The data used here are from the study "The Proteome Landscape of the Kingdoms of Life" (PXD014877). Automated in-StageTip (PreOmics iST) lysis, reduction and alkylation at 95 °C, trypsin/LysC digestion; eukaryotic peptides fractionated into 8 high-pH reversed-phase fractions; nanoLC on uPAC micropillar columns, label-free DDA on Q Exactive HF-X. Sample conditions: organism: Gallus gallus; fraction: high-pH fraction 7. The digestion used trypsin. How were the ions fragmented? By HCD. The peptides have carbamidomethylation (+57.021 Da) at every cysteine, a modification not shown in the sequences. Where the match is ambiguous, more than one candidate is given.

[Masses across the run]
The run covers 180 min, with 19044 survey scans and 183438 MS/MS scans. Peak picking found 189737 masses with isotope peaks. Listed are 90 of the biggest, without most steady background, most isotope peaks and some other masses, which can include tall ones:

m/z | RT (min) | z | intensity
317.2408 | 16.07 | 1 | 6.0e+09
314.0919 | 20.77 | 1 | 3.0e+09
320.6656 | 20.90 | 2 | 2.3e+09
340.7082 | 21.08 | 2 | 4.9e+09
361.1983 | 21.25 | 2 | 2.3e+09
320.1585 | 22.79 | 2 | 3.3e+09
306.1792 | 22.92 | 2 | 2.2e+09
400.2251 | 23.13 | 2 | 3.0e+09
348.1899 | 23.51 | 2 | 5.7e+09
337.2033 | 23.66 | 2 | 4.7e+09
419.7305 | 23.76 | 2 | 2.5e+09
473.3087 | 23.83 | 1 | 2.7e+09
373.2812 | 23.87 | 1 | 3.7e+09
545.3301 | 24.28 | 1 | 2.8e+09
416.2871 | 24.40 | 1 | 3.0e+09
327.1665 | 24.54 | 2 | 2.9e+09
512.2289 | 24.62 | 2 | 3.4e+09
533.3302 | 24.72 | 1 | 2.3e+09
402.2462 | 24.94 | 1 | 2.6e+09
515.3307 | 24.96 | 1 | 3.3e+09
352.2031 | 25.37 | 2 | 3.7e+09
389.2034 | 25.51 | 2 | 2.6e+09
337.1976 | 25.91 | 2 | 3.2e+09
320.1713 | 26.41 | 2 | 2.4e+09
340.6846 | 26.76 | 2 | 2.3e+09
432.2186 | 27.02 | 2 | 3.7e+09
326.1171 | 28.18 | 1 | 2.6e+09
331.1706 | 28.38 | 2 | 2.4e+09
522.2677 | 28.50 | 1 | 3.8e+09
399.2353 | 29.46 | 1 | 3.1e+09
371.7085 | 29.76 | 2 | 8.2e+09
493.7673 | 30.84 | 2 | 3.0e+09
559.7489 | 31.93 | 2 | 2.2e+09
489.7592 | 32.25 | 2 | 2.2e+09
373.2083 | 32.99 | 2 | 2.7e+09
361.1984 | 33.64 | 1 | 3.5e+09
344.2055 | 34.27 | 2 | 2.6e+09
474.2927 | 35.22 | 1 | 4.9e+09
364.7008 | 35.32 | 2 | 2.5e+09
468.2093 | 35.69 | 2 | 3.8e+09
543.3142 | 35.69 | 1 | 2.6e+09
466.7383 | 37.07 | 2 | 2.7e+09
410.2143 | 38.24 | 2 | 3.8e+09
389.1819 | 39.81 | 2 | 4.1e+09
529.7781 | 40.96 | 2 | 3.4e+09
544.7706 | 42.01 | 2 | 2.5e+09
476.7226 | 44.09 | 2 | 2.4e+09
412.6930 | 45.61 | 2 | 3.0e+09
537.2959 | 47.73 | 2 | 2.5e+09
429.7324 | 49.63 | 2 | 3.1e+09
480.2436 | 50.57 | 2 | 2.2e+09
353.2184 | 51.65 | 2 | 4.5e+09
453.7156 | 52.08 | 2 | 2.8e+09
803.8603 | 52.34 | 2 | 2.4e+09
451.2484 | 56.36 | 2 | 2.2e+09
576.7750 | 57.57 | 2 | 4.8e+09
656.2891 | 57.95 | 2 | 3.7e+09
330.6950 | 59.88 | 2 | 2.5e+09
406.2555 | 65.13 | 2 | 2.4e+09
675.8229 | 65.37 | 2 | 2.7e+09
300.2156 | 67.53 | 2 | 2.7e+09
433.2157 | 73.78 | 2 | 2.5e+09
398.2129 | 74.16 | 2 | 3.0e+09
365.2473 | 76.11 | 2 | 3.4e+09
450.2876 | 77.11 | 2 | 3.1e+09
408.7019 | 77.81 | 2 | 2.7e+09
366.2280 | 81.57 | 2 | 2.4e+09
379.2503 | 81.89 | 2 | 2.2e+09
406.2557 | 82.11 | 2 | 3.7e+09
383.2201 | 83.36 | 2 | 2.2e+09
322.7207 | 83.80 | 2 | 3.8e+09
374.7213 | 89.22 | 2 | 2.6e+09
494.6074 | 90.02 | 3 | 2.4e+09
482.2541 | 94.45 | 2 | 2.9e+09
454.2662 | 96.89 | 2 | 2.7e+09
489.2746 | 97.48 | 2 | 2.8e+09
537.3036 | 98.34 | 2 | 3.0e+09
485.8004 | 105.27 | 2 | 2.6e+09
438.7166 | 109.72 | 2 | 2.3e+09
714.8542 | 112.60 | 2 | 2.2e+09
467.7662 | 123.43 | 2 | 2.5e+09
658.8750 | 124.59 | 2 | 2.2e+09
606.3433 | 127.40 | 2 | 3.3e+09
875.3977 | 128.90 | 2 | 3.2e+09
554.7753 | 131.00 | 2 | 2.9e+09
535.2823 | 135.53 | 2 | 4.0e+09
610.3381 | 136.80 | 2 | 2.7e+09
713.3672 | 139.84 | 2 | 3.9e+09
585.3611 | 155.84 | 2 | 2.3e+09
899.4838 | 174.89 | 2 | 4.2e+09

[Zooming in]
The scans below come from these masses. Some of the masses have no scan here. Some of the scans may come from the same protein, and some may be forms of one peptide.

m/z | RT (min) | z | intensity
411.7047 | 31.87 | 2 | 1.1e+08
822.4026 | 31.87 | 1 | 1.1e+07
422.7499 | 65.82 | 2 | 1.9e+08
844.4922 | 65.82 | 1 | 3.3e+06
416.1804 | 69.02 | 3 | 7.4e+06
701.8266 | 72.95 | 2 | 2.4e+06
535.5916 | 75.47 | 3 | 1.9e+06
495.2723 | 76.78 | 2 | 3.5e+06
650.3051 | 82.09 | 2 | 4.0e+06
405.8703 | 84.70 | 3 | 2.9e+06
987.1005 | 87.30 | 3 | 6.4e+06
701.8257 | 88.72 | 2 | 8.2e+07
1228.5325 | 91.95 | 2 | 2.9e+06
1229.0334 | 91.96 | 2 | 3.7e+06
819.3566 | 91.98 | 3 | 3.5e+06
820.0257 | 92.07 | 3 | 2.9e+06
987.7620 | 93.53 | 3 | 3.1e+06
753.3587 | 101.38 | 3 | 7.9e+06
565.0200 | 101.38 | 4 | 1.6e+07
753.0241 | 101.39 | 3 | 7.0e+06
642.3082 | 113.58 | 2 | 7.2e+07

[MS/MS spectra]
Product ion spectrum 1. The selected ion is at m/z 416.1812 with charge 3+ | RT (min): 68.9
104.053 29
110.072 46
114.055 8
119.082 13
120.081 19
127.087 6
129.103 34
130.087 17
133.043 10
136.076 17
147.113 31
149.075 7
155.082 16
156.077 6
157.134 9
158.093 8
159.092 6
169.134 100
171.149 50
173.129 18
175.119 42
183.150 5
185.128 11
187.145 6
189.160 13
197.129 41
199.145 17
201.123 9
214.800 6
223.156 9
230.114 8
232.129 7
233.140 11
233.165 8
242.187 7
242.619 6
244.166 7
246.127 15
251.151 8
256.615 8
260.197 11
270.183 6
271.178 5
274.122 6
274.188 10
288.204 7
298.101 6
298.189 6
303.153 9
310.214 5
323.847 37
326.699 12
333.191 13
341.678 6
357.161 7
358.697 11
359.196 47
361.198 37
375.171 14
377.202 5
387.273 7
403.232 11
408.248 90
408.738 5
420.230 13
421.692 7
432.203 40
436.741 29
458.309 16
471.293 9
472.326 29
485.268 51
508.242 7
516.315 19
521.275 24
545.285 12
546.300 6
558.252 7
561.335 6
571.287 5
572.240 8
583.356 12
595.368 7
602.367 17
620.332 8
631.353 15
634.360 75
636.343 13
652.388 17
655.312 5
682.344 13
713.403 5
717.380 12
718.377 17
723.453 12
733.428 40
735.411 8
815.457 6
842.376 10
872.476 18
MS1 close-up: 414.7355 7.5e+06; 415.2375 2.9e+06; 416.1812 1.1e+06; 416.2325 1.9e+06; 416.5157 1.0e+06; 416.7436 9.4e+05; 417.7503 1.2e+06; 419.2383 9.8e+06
Best hit: MCICHLPCR
P(correct): 0.90
Other contenders: -
From: tRNA (guanine(27)-N(2))-dimethyltransferase (TRMT1L, A0A8V0ZPD7)
Fragment matches: 110.07 [immonium H]; 175.12 [y1]; 432.20 [y3]; 104.05 [immonium M]; 682.34 [y5]; 545.29 [y4]; 842.38 [y6]; 133.04 [immonium C(cam)]; 158.09 [y1-NH3]; 558.25 [y8++]; 421.69 [y6++]; 341.68 [y5++]

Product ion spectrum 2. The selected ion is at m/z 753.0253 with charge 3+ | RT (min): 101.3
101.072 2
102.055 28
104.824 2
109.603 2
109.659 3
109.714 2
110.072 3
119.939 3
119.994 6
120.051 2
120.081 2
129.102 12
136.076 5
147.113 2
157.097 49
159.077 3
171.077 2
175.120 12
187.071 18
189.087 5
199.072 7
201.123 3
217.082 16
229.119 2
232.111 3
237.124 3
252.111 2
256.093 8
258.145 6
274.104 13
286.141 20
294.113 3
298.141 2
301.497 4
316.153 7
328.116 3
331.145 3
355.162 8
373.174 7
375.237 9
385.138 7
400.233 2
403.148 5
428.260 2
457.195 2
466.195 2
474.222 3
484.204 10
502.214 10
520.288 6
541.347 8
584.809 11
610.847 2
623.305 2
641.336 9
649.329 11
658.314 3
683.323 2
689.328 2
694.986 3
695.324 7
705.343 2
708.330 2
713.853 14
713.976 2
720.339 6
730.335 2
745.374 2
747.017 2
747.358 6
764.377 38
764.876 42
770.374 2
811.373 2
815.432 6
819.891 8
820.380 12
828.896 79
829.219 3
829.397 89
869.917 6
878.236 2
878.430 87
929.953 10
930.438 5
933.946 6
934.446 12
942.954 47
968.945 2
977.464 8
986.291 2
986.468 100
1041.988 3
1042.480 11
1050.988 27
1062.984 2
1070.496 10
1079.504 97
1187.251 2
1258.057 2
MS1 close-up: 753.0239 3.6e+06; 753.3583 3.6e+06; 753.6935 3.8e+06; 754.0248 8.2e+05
Best hit: VGESEVETEEERIEHESIR
P(correct): 0.99
Other contenders: -
From: tRNA (guanine(27)-N(2))-dimethyltransferase (TRMT1L, A0A8V0ZPD7)
Fragment matches: 986.47 [y16++]; 1079.50 [y18++]; 829.40 [y13++ M+1]; 878.43 [y14++]; 828.90 [y13++]; 157.10 [b2]; 942.95 [y15++]; 764.88 [y12++ M+1]; 764.38 [y12++]; 102.06 [immonium E]; 1050.99 [y17++]; 286.14 [b3]; 187.07 [internal GE]; 217.08 [internal ES]; 713.85 [y11++]; 274.10 [internal GES]; 175.12 [y1]; 934.45 [y15-NH3++]; 129.10 [a2]; 820.38 [y13-NH3++]; 649.33 [y10++]; 584.81 [y9++]; 1042.48 [y17-NH3++]; 502.21 [b5]; 484.20 [b5-H2O]; 1070.50 [y18-H2O++]; 375.24 [y3]; 641.34 [y5]; 256.09 [internal GES-H2O]; 977.46 [y16-H2O++]; 819.89 [y13-H2O++]; 355.16 [b4-H2O]; 199.07 [internal ES-H2O]; 373.17 [b4]; 316.15 [internal SEV]; 933.95 [y15-H2O++]; 520.29 [y8++]; 747.36 [precursor-NH3+++]; 258.15 [a3]; 869.92 [y14-NH3++]; 189.09 [internal ES-CO]; 403.15 [internal GESE]; 159.08 [internal GE-CO]; 201.12 [internal SI]; 1041.99 [b18++]; 110.07 [immonium H]; 474.22 [a5]; 229.12 [internal EV]; 298.14 [internal SEV-H2O]; 730.34 [b7]; 747.02 [precursor-H2O+++]; 705.34 [y11-NH3++]; 770.37 [y6]

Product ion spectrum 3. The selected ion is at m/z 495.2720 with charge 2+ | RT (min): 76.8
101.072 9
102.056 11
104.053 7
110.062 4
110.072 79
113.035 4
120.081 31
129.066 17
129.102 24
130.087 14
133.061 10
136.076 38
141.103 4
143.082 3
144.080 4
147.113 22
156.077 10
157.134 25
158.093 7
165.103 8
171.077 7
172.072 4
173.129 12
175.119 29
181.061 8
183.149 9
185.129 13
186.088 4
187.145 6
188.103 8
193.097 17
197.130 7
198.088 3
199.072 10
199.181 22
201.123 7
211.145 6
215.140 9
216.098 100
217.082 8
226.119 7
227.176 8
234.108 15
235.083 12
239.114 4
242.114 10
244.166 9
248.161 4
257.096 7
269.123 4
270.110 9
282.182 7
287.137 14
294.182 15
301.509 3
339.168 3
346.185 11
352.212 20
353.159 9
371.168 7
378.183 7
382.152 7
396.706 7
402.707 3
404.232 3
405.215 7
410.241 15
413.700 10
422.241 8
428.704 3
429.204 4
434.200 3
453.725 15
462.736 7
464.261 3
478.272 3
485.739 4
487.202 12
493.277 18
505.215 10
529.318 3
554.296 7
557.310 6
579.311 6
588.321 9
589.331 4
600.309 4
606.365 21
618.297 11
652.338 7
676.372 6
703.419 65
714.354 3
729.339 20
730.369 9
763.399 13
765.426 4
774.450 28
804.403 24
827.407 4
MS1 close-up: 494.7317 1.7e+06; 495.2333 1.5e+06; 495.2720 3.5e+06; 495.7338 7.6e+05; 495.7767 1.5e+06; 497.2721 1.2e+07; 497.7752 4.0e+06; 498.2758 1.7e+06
Best hit: TNAPLAQFK
P(correct): 0.99
Other contenders: -
From: tRNA (guanine(27)-N(2))-dimethyltransferase (TRMT1L, A0A8V0ZPD7)
Fragment matches: 216.10 [b2]; 703.42 [y6]; 120.08 [immonium F]; 774.45 [y7]; 129.10 [y1-H2O]; 147.11 [y1]; 606.37 [y5]; 352.21 [y6++]; 493.28 [y4]; 294.18 [y2]; 410.24 [internal PLAQ]; 287.14 [b3]; 130.09 [y1-NH3]; 199.07 [b2-NH3]; 101.07 [immonium Q]; 270.11 [b3-NH3]; 188.10 [a2]; 422.24 [y3]; 405.22 [y3-NH3]; 282.18 [internal APL]; 557.31 [internal PLAQF]; 269.12 [b3-H2O]; 589.33 [y5-NH3]; 404.23 [y3-H2O]; 198.09 [b2-H2O]

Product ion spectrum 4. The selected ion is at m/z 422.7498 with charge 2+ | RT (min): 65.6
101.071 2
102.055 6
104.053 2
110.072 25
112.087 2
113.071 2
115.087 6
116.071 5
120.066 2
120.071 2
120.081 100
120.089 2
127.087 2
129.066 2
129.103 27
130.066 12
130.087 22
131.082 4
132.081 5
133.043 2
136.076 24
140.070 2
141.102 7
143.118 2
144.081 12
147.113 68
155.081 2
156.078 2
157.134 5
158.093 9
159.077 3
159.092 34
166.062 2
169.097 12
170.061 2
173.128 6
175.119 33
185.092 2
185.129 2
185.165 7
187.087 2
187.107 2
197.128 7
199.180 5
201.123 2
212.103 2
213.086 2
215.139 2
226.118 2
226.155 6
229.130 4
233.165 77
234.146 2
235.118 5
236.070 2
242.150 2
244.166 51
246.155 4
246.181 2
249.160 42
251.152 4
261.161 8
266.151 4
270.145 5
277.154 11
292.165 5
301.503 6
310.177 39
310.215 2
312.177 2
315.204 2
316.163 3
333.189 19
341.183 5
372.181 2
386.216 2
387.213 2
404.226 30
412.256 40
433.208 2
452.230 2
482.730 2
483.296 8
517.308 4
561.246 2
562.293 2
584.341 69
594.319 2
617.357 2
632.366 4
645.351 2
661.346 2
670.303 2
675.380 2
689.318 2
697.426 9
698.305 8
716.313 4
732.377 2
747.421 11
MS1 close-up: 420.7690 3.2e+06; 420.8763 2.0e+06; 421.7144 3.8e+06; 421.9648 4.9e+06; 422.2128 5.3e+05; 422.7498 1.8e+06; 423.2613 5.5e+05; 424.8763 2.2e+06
Best hit: FITAPAPK
P(correct): 0.99
Other contenders: -
From: tRNA (guanine(27)-N(2))-dimethyltransferase (TRMT1L, A0A8V0ZPD7)
Fragment matches: 120.08 [immonium F]; 233.17 [a2]; 584.34 [y6]; 147.11 [y1]; 244.17 [y2]; 412.26 [y4]; 129.10 [y1-H2O]; 130.09 [y1-NH3]; 169.10 [internal AP]; 697.43 [y7]; 261.16 [b2]; 483.30 [y5]; 141.10 [internal AP-CO]; 197.13 [internal IT-H2O]; 226.16 [y2-H2O]; 270.15 [internal TAP]; 341.18 [internal TAPA]; 266.15 [internal PAP]; 242.15 [y5++]; 315.20 [y3]; 215.14 [internal IT]

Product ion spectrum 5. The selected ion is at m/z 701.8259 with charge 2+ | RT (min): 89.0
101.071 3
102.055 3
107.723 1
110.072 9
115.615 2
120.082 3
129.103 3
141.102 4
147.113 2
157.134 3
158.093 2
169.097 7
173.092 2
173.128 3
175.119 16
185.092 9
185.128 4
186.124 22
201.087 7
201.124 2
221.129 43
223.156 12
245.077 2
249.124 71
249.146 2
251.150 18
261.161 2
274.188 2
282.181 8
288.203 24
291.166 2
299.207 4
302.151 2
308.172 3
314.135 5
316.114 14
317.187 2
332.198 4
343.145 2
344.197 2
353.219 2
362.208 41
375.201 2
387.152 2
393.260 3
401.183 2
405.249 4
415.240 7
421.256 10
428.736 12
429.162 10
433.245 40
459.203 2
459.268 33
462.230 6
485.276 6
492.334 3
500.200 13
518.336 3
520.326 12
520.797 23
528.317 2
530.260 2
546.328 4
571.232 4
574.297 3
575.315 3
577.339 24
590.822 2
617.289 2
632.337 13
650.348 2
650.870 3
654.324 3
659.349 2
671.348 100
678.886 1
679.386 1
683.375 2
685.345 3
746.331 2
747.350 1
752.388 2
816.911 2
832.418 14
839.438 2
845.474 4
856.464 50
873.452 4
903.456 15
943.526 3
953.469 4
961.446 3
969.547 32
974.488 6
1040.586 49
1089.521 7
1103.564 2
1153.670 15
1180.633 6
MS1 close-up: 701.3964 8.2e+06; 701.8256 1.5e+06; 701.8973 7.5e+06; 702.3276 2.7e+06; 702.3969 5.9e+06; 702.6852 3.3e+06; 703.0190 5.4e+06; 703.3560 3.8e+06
Best hit: [Acetyl]-AAEDAAEAGLSAER
P(correct): 0.90
Other contenders: -
From: tRNA (guanine(27)-N(2))-dimethyltransferase (TRMT1L, A0A8V0ZPD7)
Fragment matches: 175.12 [y1]; 903.46 [y9]; 832.42 [y8]; 632.34 [y6]; 500.20 [b5]; 429.16 [b4]; 185.09 [b2]; 1089.52 [y11]; 462.23 [y4]; 974.49 [y10]; 314.14 [b3]; 571.23 [b6]; 575.32 [y5]; 102.06 [immonium E]; 375.20 [y3]; 158.09 [y1-NH3]

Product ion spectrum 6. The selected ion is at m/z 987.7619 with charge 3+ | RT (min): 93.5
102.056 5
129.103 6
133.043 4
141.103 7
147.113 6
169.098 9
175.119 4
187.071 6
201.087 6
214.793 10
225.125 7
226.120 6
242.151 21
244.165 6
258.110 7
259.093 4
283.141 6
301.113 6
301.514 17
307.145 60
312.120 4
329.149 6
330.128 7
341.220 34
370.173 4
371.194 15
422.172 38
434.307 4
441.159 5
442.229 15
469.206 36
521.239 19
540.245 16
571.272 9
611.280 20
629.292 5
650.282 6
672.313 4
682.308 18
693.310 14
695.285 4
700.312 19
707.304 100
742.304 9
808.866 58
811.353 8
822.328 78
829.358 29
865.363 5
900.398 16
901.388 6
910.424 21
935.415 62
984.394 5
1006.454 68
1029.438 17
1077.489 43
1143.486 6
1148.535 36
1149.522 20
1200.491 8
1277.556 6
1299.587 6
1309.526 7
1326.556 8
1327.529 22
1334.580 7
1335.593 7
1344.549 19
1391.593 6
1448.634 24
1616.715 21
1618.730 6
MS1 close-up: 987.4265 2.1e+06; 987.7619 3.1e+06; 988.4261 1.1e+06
Best hit: LQEAEEEAENGGSPAGGGEAAALN[Deamidated]GEVDCK as its M+1 isotope
P(correct): 0.90
Other contenders: -
From: tRNA (guanine(27)-N(2))-dimethyltransferase (TRMT1L, A0A8V0ZPD7)
Fragment matches: 707.30 [y6]; 822.33 [y7]; 1006.45 [y9]; 935.42 [y8]; 307.15 [y2]; 808.87 [y17++]; 1077.49 [y10]; 422.17 [y3]; 469.21 [internal PAGGGE]; 1148.54 [y11]; 829.36 [b7]; 1448.63 [y15]; 1327.53 [b13-NH3]; 242.15 [b2]; 1616.72 [y17]; 700.31 [b6]; 521.24 [y4]; 1344.55 [b13]; 682.31 [b6-H2O]; 1029.44 [b9]; 900.40 [b8]; 371.19 [b3]; 442.23 [b4]; 571.27 [b5]; 169.10 [internal PA]; 1200.49 [b11]; 1326.56 [b13-H2O]; 811.35 [b7-H2O]; 141.10 [internal PA-CO]; 258.11 [internal QE]; 330.13 [internal EAE]; 1335.59 [y13 M+1]; 1334.58 [y13]; 225.13 [b2-NH3]; 187.07 [internal GE]; 226.12 [internal PAG]; 329.15 [internal QEA]; 1143.49 [b10]; 1277.56 [y12]; 1391.59 [y14]; 650.28 [y5]; 129.10 [y1-H2O]; 301.11 [internal ENG]; 201.09 [internal EA]; 147.11 [y1]; 283.14 [internal PAGG]; 102.06 [immonium E]; 259.09 [internal EE]; 312.12 [internal EAE-H2O]; 133.04 [immonium C(cam)]

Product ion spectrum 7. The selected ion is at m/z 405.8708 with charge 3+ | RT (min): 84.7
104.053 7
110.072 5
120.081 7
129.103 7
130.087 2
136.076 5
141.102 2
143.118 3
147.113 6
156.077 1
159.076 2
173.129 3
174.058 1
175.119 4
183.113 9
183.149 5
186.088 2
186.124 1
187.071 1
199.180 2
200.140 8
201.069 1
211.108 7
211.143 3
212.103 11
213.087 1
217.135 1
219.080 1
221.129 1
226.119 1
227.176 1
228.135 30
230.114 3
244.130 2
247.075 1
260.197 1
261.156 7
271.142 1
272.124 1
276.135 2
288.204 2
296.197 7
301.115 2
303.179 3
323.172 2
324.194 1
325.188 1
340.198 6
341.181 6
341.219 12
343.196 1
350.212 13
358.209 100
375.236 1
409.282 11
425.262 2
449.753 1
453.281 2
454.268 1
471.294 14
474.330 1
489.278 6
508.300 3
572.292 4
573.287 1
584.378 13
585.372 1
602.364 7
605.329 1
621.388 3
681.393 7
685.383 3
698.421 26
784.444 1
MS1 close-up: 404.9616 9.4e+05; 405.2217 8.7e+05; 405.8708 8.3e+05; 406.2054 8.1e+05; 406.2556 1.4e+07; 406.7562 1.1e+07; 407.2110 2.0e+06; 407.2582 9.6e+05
Best hit: MDANVIM[Oxidation]HLR
P(correct): 0.75
Other contenders: MDANVLM[Oxidation]HLR [0.10]
From: tRNA (guanine(27)-N(2))-dimethyltransferase (TRMT1L, A0A8V0ZPD7)
Fragment matches (first sequence): 104.05 [immonium M]; 110.07 [immonium H]; 175.12 [y1]; 572.29 [y4]; 685.38 [y5]; 508.30 [y4-CH4SO]; 621.39 [y5-CH4SO]; 425.26 [y3]; 288.20 [y2]; 343.20 [y5++]; 449.75 [y7++]; 247.08 [b2]; 219.08 [a2]; 784.44 [y6]

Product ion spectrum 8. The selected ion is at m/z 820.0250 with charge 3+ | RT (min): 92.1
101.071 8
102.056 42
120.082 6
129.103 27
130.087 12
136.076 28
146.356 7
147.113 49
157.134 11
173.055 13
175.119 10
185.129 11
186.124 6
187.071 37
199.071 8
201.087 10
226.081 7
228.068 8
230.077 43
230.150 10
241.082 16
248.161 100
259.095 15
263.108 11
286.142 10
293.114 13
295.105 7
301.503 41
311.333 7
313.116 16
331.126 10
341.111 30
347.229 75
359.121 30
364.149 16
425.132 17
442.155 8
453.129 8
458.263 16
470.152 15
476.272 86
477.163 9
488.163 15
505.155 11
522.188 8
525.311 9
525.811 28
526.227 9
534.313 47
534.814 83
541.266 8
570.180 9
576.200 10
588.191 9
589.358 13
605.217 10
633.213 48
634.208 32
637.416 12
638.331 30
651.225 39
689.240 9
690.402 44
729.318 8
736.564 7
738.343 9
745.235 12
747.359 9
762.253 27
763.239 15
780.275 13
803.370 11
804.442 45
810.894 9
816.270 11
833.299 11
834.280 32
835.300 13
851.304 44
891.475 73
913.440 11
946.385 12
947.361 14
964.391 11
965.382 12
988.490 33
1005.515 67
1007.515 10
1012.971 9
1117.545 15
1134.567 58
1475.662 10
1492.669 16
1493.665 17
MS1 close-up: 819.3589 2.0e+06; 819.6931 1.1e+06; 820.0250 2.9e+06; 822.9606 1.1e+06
Best hit: EEDNYEAIGDGEENSNTIEVTK as its M+2 isotope
P(correct): 0.99
Other contenders: -
From: tRNA (guanine(27)-N(2))-dimethyltransferase (TRMT1L, A0A8V0ZPD7)
Fragment matches: 248.16 [y2]; 476.27 [y4]; 347.23 [y3]; 891.48 [y8]; 1005.52 [y9]; 1134.57 [y10]; 147.11 [y1]; 633.21 [b5-H2O]; 804.44 [y7]; 851.30 [b7]; 690.40 [y6]; 230.08 [internal DN]; 102.06 [a1]; 651.23 [b5]; 187.07 [internal GE]; 988.49 [y9-NH3]; 634.21 [b5-NH3]; 834.28 [b7-NH3]; 341.11 [internal EDN-H2O]; 359.12 [internal EDN]; 136.08 [immonium Y]; 129.10 [y1-H2O]; 762.25 [b6-H2O]; 1493.67 [y14 M+1]; 458.26 [y4-H2O]; 313.12 [internal ENS-H2O]; 364.15 [internal YEA]; 1492.67 [y14]; 241.08 [b2-H2O]; 259.10 [b2]; 763.24 [b6-NH3]; 488.16 [b4]; 1117.55 [y10-NH3]; 470.15 [b4-H2O]; 947.36 [b8-NH3]; 173.06 [internal GD]; 780.28 [b6]; 293.11 [internal YE]; 589.36 [y5]; 130.09 [y1-NH3]; 946.39 [b8-H2O]; 833.30 [b7-H2O]; 185.13 [internal AI]; 964.39 [b8]; 157.13 [internal AI-CO]; 230.15 [y2-H2O]; 201.09 [internal EA]; 331.13 [internal ENS]; 286.14 [internal IGD]; 1475.66 [y14-NH3]

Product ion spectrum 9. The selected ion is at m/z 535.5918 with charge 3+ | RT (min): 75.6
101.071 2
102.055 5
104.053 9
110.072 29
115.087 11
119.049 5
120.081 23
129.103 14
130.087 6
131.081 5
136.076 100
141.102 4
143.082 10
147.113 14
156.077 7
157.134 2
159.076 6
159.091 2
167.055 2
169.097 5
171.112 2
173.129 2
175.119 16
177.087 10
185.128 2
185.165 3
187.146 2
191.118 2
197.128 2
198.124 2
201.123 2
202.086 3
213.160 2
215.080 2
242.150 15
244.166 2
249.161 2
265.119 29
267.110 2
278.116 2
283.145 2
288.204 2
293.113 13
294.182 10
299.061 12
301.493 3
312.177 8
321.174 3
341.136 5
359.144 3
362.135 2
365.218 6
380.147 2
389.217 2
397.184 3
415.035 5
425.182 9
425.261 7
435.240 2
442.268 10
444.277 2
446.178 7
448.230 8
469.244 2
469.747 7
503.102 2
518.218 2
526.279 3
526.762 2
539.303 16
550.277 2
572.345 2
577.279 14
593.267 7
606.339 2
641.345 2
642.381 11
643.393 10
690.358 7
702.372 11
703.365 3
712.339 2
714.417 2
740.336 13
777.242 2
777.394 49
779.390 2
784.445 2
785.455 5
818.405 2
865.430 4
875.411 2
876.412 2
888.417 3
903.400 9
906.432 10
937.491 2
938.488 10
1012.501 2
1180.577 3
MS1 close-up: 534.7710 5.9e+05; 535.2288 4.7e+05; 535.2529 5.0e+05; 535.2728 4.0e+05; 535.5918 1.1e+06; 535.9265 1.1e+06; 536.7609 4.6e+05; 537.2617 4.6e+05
Best hit: SAEHPAFYYNIHR
P(correct): 0.99
Other contenders: -
From: tRNA (guanine(27)-N(2))-dimethyltransferase (TRMT1L, A0A8V0ZPD7)
Fragment matches: 136.08 [immonium Y]; 110.07 [immonium H]; 120.08 [immonium F]; 539.30 [y4]; 175.12 [y1]; 740.34 [b7]; 702.37 [y5]; 903.40 [b8]; 425.18 [b4]; 312.18 [y2]; 593.27 [b6]; 425.26 [y3]; 159.08 [b2]; 131.08 [a2]; 102.06 [immonium E]; 865.43 [y6]; 1180.58 [y9]; 397.18 [a4]; 1012.50 [y7]; 712.34 [a7]

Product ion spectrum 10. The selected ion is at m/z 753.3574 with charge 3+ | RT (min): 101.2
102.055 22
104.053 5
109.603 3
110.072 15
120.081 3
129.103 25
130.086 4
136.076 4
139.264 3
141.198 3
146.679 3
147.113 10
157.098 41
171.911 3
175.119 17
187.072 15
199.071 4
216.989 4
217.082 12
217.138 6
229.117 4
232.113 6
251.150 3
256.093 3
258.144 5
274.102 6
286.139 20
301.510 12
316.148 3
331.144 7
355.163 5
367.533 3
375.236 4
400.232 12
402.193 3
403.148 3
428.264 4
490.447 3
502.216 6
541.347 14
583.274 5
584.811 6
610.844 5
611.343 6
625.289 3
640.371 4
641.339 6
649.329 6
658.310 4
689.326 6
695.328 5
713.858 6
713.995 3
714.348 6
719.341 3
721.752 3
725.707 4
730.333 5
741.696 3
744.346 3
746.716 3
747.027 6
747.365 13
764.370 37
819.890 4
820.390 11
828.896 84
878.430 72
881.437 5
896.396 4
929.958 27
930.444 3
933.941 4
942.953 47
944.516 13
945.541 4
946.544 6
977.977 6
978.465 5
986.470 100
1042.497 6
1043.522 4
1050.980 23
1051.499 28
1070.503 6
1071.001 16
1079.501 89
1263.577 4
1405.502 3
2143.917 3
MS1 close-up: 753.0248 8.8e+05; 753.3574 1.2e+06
Best hit: VGESEVETEEERIEHESIR as its M+1 isotope
P(correct): 0.99
Other contenders: -
From: tRNA (guanine(27)-N(2))-dimethyltransferase (TRMT1L, A0A8V0ZPD7)
Fragment matches: 986.47 [y16++]; 1079.50 [y18++]; 828.90 [y13++]; 878.43 [y14++]; 942.95 [y15++]; 157.10 [b2]; 764.37 [y12++]; 129.10 [a2]; 102.06 [immonium E]; 286.14 [b3]; 175.12 [y1]; 1071.00 [y18-H2O++ M+1]; 187.07 [internal GE]; 110.07 [immonium H]; 747.37 [precursor-H2O+++ M+1]; 217.08 [internal ES]; 820.39 [y13-NH3++]; 502.22 [b5]; 641.34 [y5]; 1070.50 [y18-H2O++]; 649.33 [y10++]; 584.81 [y9++]; 713.86 [y11++]; 747.03 [precursor-H2O+++]; 274.10 [internal GES]; 258.14 [a3]; 355.16 [b4-H2O]; 730.33 [b7]; 583.27 [b6-H2O]; 819.89 [y13-H2O++]; 933.94 [y15-H2O++]; 229.12 [internal EV]; 375.24 [y3]; 199.07 [internal ES-H2O]; 256.09 [internal GES-H2O]; 744.35 [b13++]; 403.15 [internal GESE]; 316.15 [internal SEV]

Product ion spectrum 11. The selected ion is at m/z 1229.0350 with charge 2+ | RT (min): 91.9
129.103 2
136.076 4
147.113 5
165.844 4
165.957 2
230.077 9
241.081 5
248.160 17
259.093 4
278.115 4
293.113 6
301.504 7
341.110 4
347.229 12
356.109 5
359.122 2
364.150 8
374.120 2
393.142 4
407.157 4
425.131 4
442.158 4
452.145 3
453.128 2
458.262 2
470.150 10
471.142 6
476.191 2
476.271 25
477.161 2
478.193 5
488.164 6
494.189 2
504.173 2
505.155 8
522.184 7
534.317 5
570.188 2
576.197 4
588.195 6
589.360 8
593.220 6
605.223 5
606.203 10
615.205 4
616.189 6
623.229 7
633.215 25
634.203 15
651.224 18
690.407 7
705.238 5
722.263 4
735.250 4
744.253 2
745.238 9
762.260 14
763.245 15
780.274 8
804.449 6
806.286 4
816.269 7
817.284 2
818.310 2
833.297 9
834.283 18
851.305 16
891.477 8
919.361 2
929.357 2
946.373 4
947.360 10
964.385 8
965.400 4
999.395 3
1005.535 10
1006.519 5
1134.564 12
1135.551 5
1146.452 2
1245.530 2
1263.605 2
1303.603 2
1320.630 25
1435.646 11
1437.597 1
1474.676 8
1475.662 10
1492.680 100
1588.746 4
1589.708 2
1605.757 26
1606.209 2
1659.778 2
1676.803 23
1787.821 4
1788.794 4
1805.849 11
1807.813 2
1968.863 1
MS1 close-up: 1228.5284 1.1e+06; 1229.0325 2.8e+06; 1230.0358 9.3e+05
Best hit: EEDNYEAIGDGEENSNTIEVTK as its M+1 isotope
P(correct): 0.99
Other contenders: -
From: tRNA (guanine(27)-N(2))-dimethyltransferase (TRMT1L, A0A8V0ZPD7)
Fragment matches: 1492.68 [y14]; 1605.76 [y15]; 476.27 [y4]; 1320.63 [y12]; 633.22 [b5-H2O]; 1676.80 [y16]; 834.28 [b7-NH3]; 651.22 [b5]; 248.16 [y2]; 851.31 [b7]; 634.20 [b5-NH3]; 763.25 [b6-NH3]; 762.26 [b6-H2O]; 347.23 [y3]; 1134.56 [y10]; 1805.85 [y17]; 1435.65 [y13]; 470.15 [b4-H2O]; 947.36 [b8-NH3]; 1005.54 [y9]; 1475.66 [y14-NH3]; 833.30 [b7-H2O]; 230.08 [internal DN]; 964.39 [b8]; 780.27 [b6]; 364.15 [internal YEA]; 1474.68 [y14-H2O]; 589.36 [y5]; 891.48 [y8]; 690.41 [y6]; 522.18 [internal EDNY]; 623.23 [a5]; 488.16 [b4]; 804.45 [y7]; 471.14 [b4-NH3]; 293.11 [internal YE]; 478.19 [internal NYEA]; 241.08 [b2-H2O]; 356.11 [b3-H2O]; 147.11 [y1]; 407.16 [internal NYE]; 946.37 [b8-H2O]; 136.08 [immonium Y]; 341.11 [internal EDN-H2O]; 259.09 [b2]; 1588.75 [y15-NH3]; 393.14 [internal DNY]; 1787.82 [y17-H2O]; 278.12 [internal NY]; 374.12 [b3]; 129.10 [y1-H2O]; 359.12 [internal EDN]; 1303.60 [y12-NH3]; 458.26 [y4-H2O]; 1659.78 [y16-NH3]; 1263.61 [y11]

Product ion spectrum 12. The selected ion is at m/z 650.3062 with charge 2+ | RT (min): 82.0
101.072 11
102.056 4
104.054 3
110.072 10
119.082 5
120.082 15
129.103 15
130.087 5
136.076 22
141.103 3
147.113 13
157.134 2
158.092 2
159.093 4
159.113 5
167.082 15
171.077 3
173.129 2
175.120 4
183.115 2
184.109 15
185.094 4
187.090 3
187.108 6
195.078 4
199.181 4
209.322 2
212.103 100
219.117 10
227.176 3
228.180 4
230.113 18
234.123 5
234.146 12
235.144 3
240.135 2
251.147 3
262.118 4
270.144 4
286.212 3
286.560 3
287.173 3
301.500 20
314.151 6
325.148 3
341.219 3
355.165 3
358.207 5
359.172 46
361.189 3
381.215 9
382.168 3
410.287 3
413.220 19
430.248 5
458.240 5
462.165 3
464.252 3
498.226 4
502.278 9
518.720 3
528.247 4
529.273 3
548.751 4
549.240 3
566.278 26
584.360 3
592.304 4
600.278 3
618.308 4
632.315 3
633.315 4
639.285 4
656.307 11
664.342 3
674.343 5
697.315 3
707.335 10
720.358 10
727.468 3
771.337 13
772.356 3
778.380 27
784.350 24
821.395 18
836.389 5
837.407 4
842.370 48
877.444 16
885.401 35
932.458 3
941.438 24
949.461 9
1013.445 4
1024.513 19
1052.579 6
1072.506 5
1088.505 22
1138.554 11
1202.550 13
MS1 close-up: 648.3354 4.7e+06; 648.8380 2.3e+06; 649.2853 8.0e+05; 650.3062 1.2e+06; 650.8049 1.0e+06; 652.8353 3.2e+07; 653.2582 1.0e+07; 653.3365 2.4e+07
Best hit: PNFVADQM[Oxidation]FSK
P(correct): 0.99
Other contenders: -
From: tRNA (guanine(27)-N(2))-dimethyltransferase (TRMT1L, A0A8V0ZPD7)
Fragment matches: 212.10 [b2]; 842.37 [y7]; 359.17 [b3]; 941.44 [y8]; 1088.51 [y9]; 1024.51 [y9-CH4SO]; 877.44 [y8-CH4SO]; 120.08 [immonium F]; 184.11 [a2]; 129.10 [y1-H2O]; 771.34 [y6]; 1202.55 [y10]; 147.11 [y1]; 234.15 [y2]; 656.31 [y5]; 101.07 [immonium Q]; 1138.55 [y10-CH4SO]; 707.34 [y6-CH4SO]; 381.22 [y3]; 458.24 [b4]; 430.25 [a4]; 234.12 [internal NF-CO]; 130.09 [y1-NH3]; 639.29 [y5-NH3]; 195.08 [b2-NH3]; 618.31 [precursor-CH4SO++]; 528.25 [y4]; 592.30 [y5-CH4SO]; 262.12 [internal NF]; 361.19 [internal NFV]; 462.17 [internal ADQM[Oxidation]]; 772.36 [b7]; 529.27 [b5]; 104.05 [immonium M]; 464.25 [y4-CH4SO]

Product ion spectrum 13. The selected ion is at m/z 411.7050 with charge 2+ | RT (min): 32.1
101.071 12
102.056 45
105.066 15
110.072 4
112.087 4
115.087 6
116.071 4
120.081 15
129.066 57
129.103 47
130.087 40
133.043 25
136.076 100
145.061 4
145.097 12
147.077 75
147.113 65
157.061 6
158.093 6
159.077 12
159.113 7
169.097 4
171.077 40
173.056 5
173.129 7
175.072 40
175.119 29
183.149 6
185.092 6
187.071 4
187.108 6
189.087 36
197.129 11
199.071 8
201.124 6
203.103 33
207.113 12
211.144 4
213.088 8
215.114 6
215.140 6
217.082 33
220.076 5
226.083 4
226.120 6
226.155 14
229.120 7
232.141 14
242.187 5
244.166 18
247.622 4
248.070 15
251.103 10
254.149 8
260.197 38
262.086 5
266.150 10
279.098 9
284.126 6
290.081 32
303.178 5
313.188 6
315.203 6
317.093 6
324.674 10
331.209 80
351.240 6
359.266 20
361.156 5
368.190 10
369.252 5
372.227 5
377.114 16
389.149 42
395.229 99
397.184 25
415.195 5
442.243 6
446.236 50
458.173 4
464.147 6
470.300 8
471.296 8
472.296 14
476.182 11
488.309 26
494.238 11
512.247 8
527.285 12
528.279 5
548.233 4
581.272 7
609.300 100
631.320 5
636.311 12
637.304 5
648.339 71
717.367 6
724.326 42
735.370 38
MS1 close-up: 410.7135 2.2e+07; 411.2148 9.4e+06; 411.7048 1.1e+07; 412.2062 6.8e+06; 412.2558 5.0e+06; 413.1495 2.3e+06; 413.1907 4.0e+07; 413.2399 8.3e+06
Best hit: SSCEVLK
P(correct): 0.90
Other contenders: -
From: tRNA (guanine(27)-N(2))-dimethyltransferase (TRMT1L, A0A8V0ZPD7)
Fragment matches: 147.08 [a2]; 648.34 [y5]; 147.11 [y1]; 129.10 [y1-H2O]; 102.06 [immonium E]; 389.15 [internal CEV]; 130.09 [y1-NH3]; 175.07 [b2]; 260.20 [y2]; 735.37 [y6]; 488.31 [y4]; 133.04 [immonium C(cam)]; 359.27 [y3]; 377.11 [internal SCE]; 476.18 [internal SCEV]; 368.19 [y6++]; 324.67 [y5++]; 470.30 [y4-H2O]; 317.09 [b3-H2O]; 717.37 [y6-H2O]; 464.15 [b4]; 157.06 [b2-H2O]; 242.19 [y2-H2O]

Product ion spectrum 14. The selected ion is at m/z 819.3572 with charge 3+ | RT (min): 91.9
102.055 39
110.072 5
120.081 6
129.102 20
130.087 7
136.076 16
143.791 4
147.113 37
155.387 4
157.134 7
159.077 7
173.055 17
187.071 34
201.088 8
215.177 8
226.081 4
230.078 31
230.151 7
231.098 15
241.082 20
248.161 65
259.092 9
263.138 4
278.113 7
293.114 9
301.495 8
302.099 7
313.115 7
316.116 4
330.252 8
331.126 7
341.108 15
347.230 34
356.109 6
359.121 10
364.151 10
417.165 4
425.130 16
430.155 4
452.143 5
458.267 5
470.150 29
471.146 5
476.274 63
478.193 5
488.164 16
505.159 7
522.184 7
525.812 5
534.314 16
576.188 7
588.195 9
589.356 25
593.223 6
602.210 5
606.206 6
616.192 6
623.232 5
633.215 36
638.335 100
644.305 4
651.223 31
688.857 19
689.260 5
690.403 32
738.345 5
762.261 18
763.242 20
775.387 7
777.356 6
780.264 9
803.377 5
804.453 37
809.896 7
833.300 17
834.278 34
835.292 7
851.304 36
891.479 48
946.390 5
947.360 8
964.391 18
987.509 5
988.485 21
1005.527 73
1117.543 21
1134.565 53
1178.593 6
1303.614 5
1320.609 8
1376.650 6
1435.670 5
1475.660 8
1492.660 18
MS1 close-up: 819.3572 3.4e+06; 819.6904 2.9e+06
Best hit: EEDNYEAIGDGEENSNTIEVTK
P(correct): 0.99
Other contenders: -
From: tRNA (guanine(27)-N(2))-dimethyltransferase (TRMT1L, A0A8V0ZPD7)
Fragment matches: 1005.53 [y9]; 248.16 [y2]; 476.27 [y4]; 1134.57 [y10]; 891.48 [y8]; 102.06 [a1]; 147.11 [y1]; 804.45 [y7]; 633.22 [b5-H2O]; 851.30 [b7]; 187.07 [internal GE]; 834.28 [b7-NH3]; 347.23 [y3]; 690.40 [y6]; 230.08 [internal DN]; 651.22 [b5]; 470.15 [b4-H2O]; 589.36 [y5]; 1117.54 [y10-NH3]; 988.49 [y9-NH3]; 241.08 [b2-H2O]; 129.10 [y1-H2O]; 763.24 [b6-NH3]; 1492.66 [y14]; 762.26 [b6-H2O]; 964.39 [b8]; 173.06 [internal GD]; 833.30 [b7-H2O]; 488.16 [b4]; 136.08 [immonium Y]; 341.11 [internal EDN-H2O]; 231.10 [a2]; 359.12 [internal EDN]; 364.15 [internal YEA]; 259.09 [b2]; 780.26 [b6]; 293.11 [internal YE]; 1475.66 [y14-NH3]; 947.36 [b8-NH3]; 201.09 [internal EA]; 1320.61 [y12]; 522.18 [internal EDNY]; 313.12 [internal ENS-H2O]; 278.11 [internal NY]; 130.09 [y1-NH3]; 230.15 [y2-H2O]; 159.08 [internal GE-CO]; 302.10 [internal DGE]; 331.13 [internal ENS]; 356.11 [b3-H2O]; 946.39 [b8-H2O]; 1303.61 [y12-NH3]; 623.23 [a5]; 478.19 [internal NYEA]; 1435.67 [y13]; 987.51 [y9-H2O]; 803.38 [y15++]; 458.27 [y4-H2O]; 316.12 [internal GEE]; 430.16 [internal GEEN]

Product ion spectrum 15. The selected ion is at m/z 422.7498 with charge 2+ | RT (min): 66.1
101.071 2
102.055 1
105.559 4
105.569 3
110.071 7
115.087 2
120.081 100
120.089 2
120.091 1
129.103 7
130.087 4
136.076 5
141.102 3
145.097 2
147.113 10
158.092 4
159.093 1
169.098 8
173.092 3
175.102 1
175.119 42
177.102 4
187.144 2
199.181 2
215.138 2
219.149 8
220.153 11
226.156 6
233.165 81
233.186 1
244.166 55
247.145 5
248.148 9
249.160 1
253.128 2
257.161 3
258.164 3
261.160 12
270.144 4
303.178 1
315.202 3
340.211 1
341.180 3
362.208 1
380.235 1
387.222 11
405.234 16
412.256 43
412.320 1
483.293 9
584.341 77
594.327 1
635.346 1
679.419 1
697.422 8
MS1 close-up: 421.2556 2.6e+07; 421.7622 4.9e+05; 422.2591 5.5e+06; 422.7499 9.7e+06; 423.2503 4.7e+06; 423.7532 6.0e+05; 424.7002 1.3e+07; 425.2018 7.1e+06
The same precursor as scan 4. Recurring here: that scan's b2, y1, y2, y3, y4, y5, y6 and y7.
Best hit: FITAPAPK
P(correct): 0.99
Other contenders: -
From: tRNA (guanine(27)-N(2))-dimethyltransferase (TRMT1L, A0A8V0ZPD7)
Fragment matches: 120.08 [immonium F]; 233.17 [a2]; 584.34 [y6]; 244.17 [y2]; 412.26 [y4]; 261.16 [b2]; 147.11 [y1]; 483.29 [y5]; 697.42 [y7]; 169.10 [internal AP]; 129.10 [y1-H2O]; 226.16 [y2-H2O]; 130.09 [y1-NH3]; 270.14 [internal TAP]; 315.20 [y3]; 341.18 [internal TAPA]; 141.10 [internal AP-CO]; 173.09 [internal TA]; 145.10 [internal TA-CO]; 215.14 [internal IT]; 187.14 [internal IT-CO]; 362.21 [b3]; 340.21 [y7-H2O++]; 679.42 [y7-H2O]

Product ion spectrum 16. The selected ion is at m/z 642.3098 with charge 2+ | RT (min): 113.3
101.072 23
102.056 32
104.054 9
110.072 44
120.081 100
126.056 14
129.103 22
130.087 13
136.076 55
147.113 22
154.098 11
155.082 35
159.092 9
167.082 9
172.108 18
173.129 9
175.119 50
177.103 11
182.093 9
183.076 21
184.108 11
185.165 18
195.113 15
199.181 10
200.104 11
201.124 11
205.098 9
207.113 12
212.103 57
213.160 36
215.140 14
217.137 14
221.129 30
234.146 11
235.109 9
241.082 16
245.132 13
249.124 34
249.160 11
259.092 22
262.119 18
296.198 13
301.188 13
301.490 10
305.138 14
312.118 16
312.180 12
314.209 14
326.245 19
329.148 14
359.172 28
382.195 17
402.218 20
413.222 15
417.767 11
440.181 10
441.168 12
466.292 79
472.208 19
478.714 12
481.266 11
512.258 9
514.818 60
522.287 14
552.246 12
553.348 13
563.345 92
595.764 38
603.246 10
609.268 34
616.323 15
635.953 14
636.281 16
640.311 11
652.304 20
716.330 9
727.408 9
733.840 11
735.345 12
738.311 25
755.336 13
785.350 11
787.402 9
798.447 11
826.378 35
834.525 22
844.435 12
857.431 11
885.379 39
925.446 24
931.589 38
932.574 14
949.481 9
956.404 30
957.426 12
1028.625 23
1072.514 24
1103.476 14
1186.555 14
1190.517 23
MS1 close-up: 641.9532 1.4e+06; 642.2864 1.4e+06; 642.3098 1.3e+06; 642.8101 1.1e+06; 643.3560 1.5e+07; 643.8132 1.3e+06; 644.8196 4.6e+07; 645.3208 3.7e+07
Against scan 12, the neutral mass is about 15.99 Da lighter. Shared peaks include scan 12's b2, b3, y1 and y2. Shifted by that mass: scan 12's y4 to 512.26, y5 to 640.31, y6 to 755.34, y7 to 826.38, y8 to 925.45.
Best hit: PNFVADQMFSK
P(correct): 0.99
Other contenders: -
From: tRNA (guanine(27)-N(2))-dimethyltransferase (TRMT1L, A0A8V0ZPD7)
Fragment matches: 120.08 [immonium F]; 212.10 [b2]; 826.38 [y7]; 359.17 [b3]; 738.31 [y6-NH3]; 925.45 [y8]; 1072.51 [y9]; 101.07 [immonium Q]; 147.11 [y1]; 129.10 [y1-H2O]; 1186.56 [y10]; 755.34 [y6]; 130.09 [y1-NH3]; 184.11 [a2]; 234.15 [y2]; 640.31 [y5]; 512.26 [y4]; 104.05 [immonium M]

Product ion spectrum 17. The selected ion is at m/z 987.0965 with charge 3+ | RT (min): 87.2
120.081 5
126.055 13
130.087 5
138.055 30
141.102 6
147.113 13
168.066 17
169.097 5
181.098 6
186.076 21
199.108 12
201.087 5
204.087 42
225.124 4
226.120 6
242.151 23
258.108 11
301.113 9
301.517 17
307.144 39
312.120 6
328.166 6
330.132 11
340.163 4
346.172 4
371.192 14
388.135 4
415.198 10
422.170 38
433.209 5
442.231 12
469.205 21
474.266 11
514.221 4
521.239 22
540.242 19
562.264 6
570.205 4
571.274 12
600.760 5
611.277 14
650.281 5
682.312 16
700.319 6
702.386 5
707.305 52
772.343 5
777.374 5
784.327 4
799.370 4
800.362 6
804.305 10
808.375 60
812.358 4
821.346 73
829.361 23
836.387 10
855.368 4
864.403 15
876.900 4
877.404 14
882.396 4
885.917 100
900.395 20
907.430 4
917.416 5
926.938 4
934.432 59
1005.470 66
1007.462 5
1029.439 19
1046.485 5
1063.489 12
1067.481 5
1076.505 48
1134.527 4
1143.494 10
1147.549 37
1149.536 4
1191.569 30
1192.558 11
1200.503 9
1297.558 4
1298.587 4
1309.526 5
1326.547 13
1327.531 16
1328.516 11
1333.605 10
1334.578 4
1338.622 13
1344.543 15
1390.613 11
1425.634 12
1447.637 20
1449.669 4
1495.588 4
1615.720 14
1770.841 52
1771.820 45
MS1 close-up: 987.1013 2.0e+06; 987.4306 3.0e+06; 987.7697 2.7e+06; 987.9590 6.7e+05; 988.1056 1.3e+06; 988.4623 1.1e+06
Best hit: LQEAEEEAENGGSPAGGGEAAALNGEVDCK
P(correct): 0.99
Other contenders: -
From: tRNA (guanine(27)-N(2))-dimethyltransferase (TRMT1L, A0A8V0ZPD7)
Fragment matches: 821.35 [y7]; 1005.47 [y9]; 808.38 [y17++]; 934.43 [y8]; 707.31 [y6]; 1076.51 [y10]; 307.14 [y2]; 422.17 [y3]; 1147.55 [y11]; 242.15 [b2]; 829.36 [b7]; 521.24 [y4]; 469.21 [internal PAGGGE]; 900.40 [b8]; 1447.64 [y15]; 1029.44 [b9]; 682.31 [b6-H2O]; 1327.53 [b13-NH3]; 1344.54 [b13]; 1615.72 [y17]; 371.19 [b3]; 1326.55 [b13-H2O]; 147.11 [y1]; 571.27 [b5]; 442.23 [b4]; 1390.61 [y14]; 330.13 [internal EAE]; 258.11 [internal QE]; 1333.61 [y13]; 1143.49 [b10]; 1200.50 [b11]; 301.11 [internal ENG]; 226.12 [internal PAG]; 700.32 [b6]; 312.12 [internal EAE-H2O]; 141.10 [internal PA-CO]; 201.09 [internal EA]; 917.42 [y8-NH3]; 650.28 [y5]; 130.09 [y1-NH3]; 169.10 [internal PA]; 225.12 [b2-NH3]; 340.16 [internal PAGGG]; 388.14 [internal EEE]; 799.37 [y17-H2O++]

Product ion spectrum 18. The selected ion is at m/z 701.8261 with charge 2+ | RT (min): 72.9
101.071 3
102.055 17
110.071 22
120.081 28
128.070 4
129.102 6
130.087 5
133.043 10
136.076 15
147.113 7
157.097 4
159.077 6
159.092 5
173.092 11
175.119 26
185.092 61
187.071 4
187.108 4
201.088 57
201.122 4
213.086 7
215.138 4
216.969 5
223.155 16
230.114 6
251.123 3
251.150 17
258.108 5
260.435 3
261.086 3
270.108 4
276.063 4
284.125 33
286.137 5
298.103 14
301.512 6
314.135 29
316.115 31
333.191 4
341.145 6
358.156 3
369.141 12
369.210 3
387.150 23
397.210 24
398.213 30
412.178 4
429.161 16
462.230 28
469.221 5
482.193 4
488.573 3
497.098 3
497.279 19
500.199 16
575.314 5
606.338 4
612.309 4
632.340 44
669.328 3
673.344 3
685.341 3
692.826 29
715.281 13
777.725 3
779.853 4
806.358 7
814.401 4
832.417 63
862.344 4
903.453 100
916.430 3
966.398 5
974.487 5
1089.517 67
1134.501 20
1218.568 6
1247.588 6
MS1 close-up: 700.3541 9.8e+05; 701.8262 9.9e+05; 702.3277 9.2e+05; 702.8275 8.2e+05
The same precursor as scan 5, but 16 min earlier. Shared peaks include that scan's y1, y4, y5, y6, y8, y9, y10 and y11.
Best hit: [Acetyl]-AAEDAAEAGLSAER
P(correct): 0.99
Other contenders: -
From: tRNA (guanine(27)-N(2))-dimethyltransferase (TRMT1L, A0A8V0ZPD7)
Fragment matches: 903.45 [y9]; 1089.52 [y11]; 832.42 [y8]; 185.09 [b2]; 201.09 [internal AE]; 632.34 [y6]; 316.12 [internal AED]; 692.83 [precursor-H2O++]; 314.14 [b3]; 462.23 [y4]; 175.12 [y1]; 387.15 [internal AEDA]; 102.06 [immonium E]; 500.20 [b5]; 429.16 [b4]; 298.10 [internal AED-H2O]; 173.09 [internal AE-CO]; 1218.57 [y12]; 159.08 [internal SA]; 258.11 [internal DAA]; 974.49 [y10]; 575.31 [y5]; 286.14 [a3]; 187.07 [internal DA]; 814.40 [y8-H2O]; 482.19 [b5-H2O]; 157.10 [a2]; 201.12 [internal LS]

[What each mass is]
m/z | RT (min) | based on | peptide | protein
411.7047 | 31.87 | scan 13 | SSCEVLK | TRMT1L
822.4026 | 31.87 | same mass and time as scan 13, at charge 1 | SSCEVLK | TRMT1L
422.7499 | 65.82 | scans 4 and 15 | FITAPAPK | TRMT1L
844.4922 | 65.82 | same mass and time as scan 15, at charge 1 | FITAPAPK | TRMT1L
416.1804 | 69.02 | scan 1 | MCICHLPCR | TRMT1L
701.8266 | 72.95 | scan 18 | [Acetyl]-AAEDAAEAGLSAER | TRMT1L
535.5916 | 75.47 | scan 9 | SAEHPAFYYNIHR | TRMT1L
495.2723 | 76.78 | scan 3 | TNAPLAQFK | TRMT1L
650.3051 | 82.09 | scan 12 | PNFVADQM[Oxidation]FSK | TRMT1L
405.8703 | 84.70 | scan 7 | MDANVIM[Oxidation]HLR (I or L uncertain) | TRMT1L
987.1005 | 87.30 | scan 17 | LQEAEEEAENGGSPAGGGEAAALNGEVDCK | TRMT1L
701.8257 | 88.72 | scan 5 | [Acetyl]-AAEDAAEAGLSAER | TRMT1L
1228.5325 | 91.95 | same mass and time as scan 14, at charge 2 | EEDNYEAIGDGEENSNTIEVTK | TRMT1L
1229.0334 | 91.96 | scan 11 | EEDNYEAIGDGEENSNTIEVTK as its M+1 isotope | TRMT1L
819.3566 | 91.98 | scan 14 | EEDNYEAIGDGEENSNTIEVTK | TRMT1L
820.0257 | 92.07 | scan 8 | EEDNYEAIGDGEENSNTIEVTK as its M+2 isotope | TRMT1L
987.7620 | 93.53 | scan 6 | LQEAEEEAENGGSPAGGGEAAALN[Deamidated]GEVDCK as its M+1 isotope | TRMT1L
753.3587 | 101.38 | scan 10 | VGESEVETEEERIEHESIR as its M+1 isotope | TRMT1L
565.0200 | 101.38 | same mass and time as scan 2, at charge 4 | VGESEVETEEERIEHESIR | TRMT1L
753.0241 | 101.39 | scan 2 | VGESEVETEEERIEHESIR | TRMT1L
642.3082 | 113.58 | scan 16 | PNFVADQMFSK | TRMT1L

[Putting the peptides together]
- Scans 1, 2, 3, 4, 5, 6, 7, 8, 9, 10, 11, 12, 13, 14, 15, 16, 17 and 18: 11 peptides of tRNA (guanine(27)-N(2))-dimethyltransferase (TRMT1L, A0A8V0ZPD7). These scans cover residues 2-45, 56-74, 152-160, 164-174, 211-225, 328-359, 621-633 and 670-678 of its 747 residues.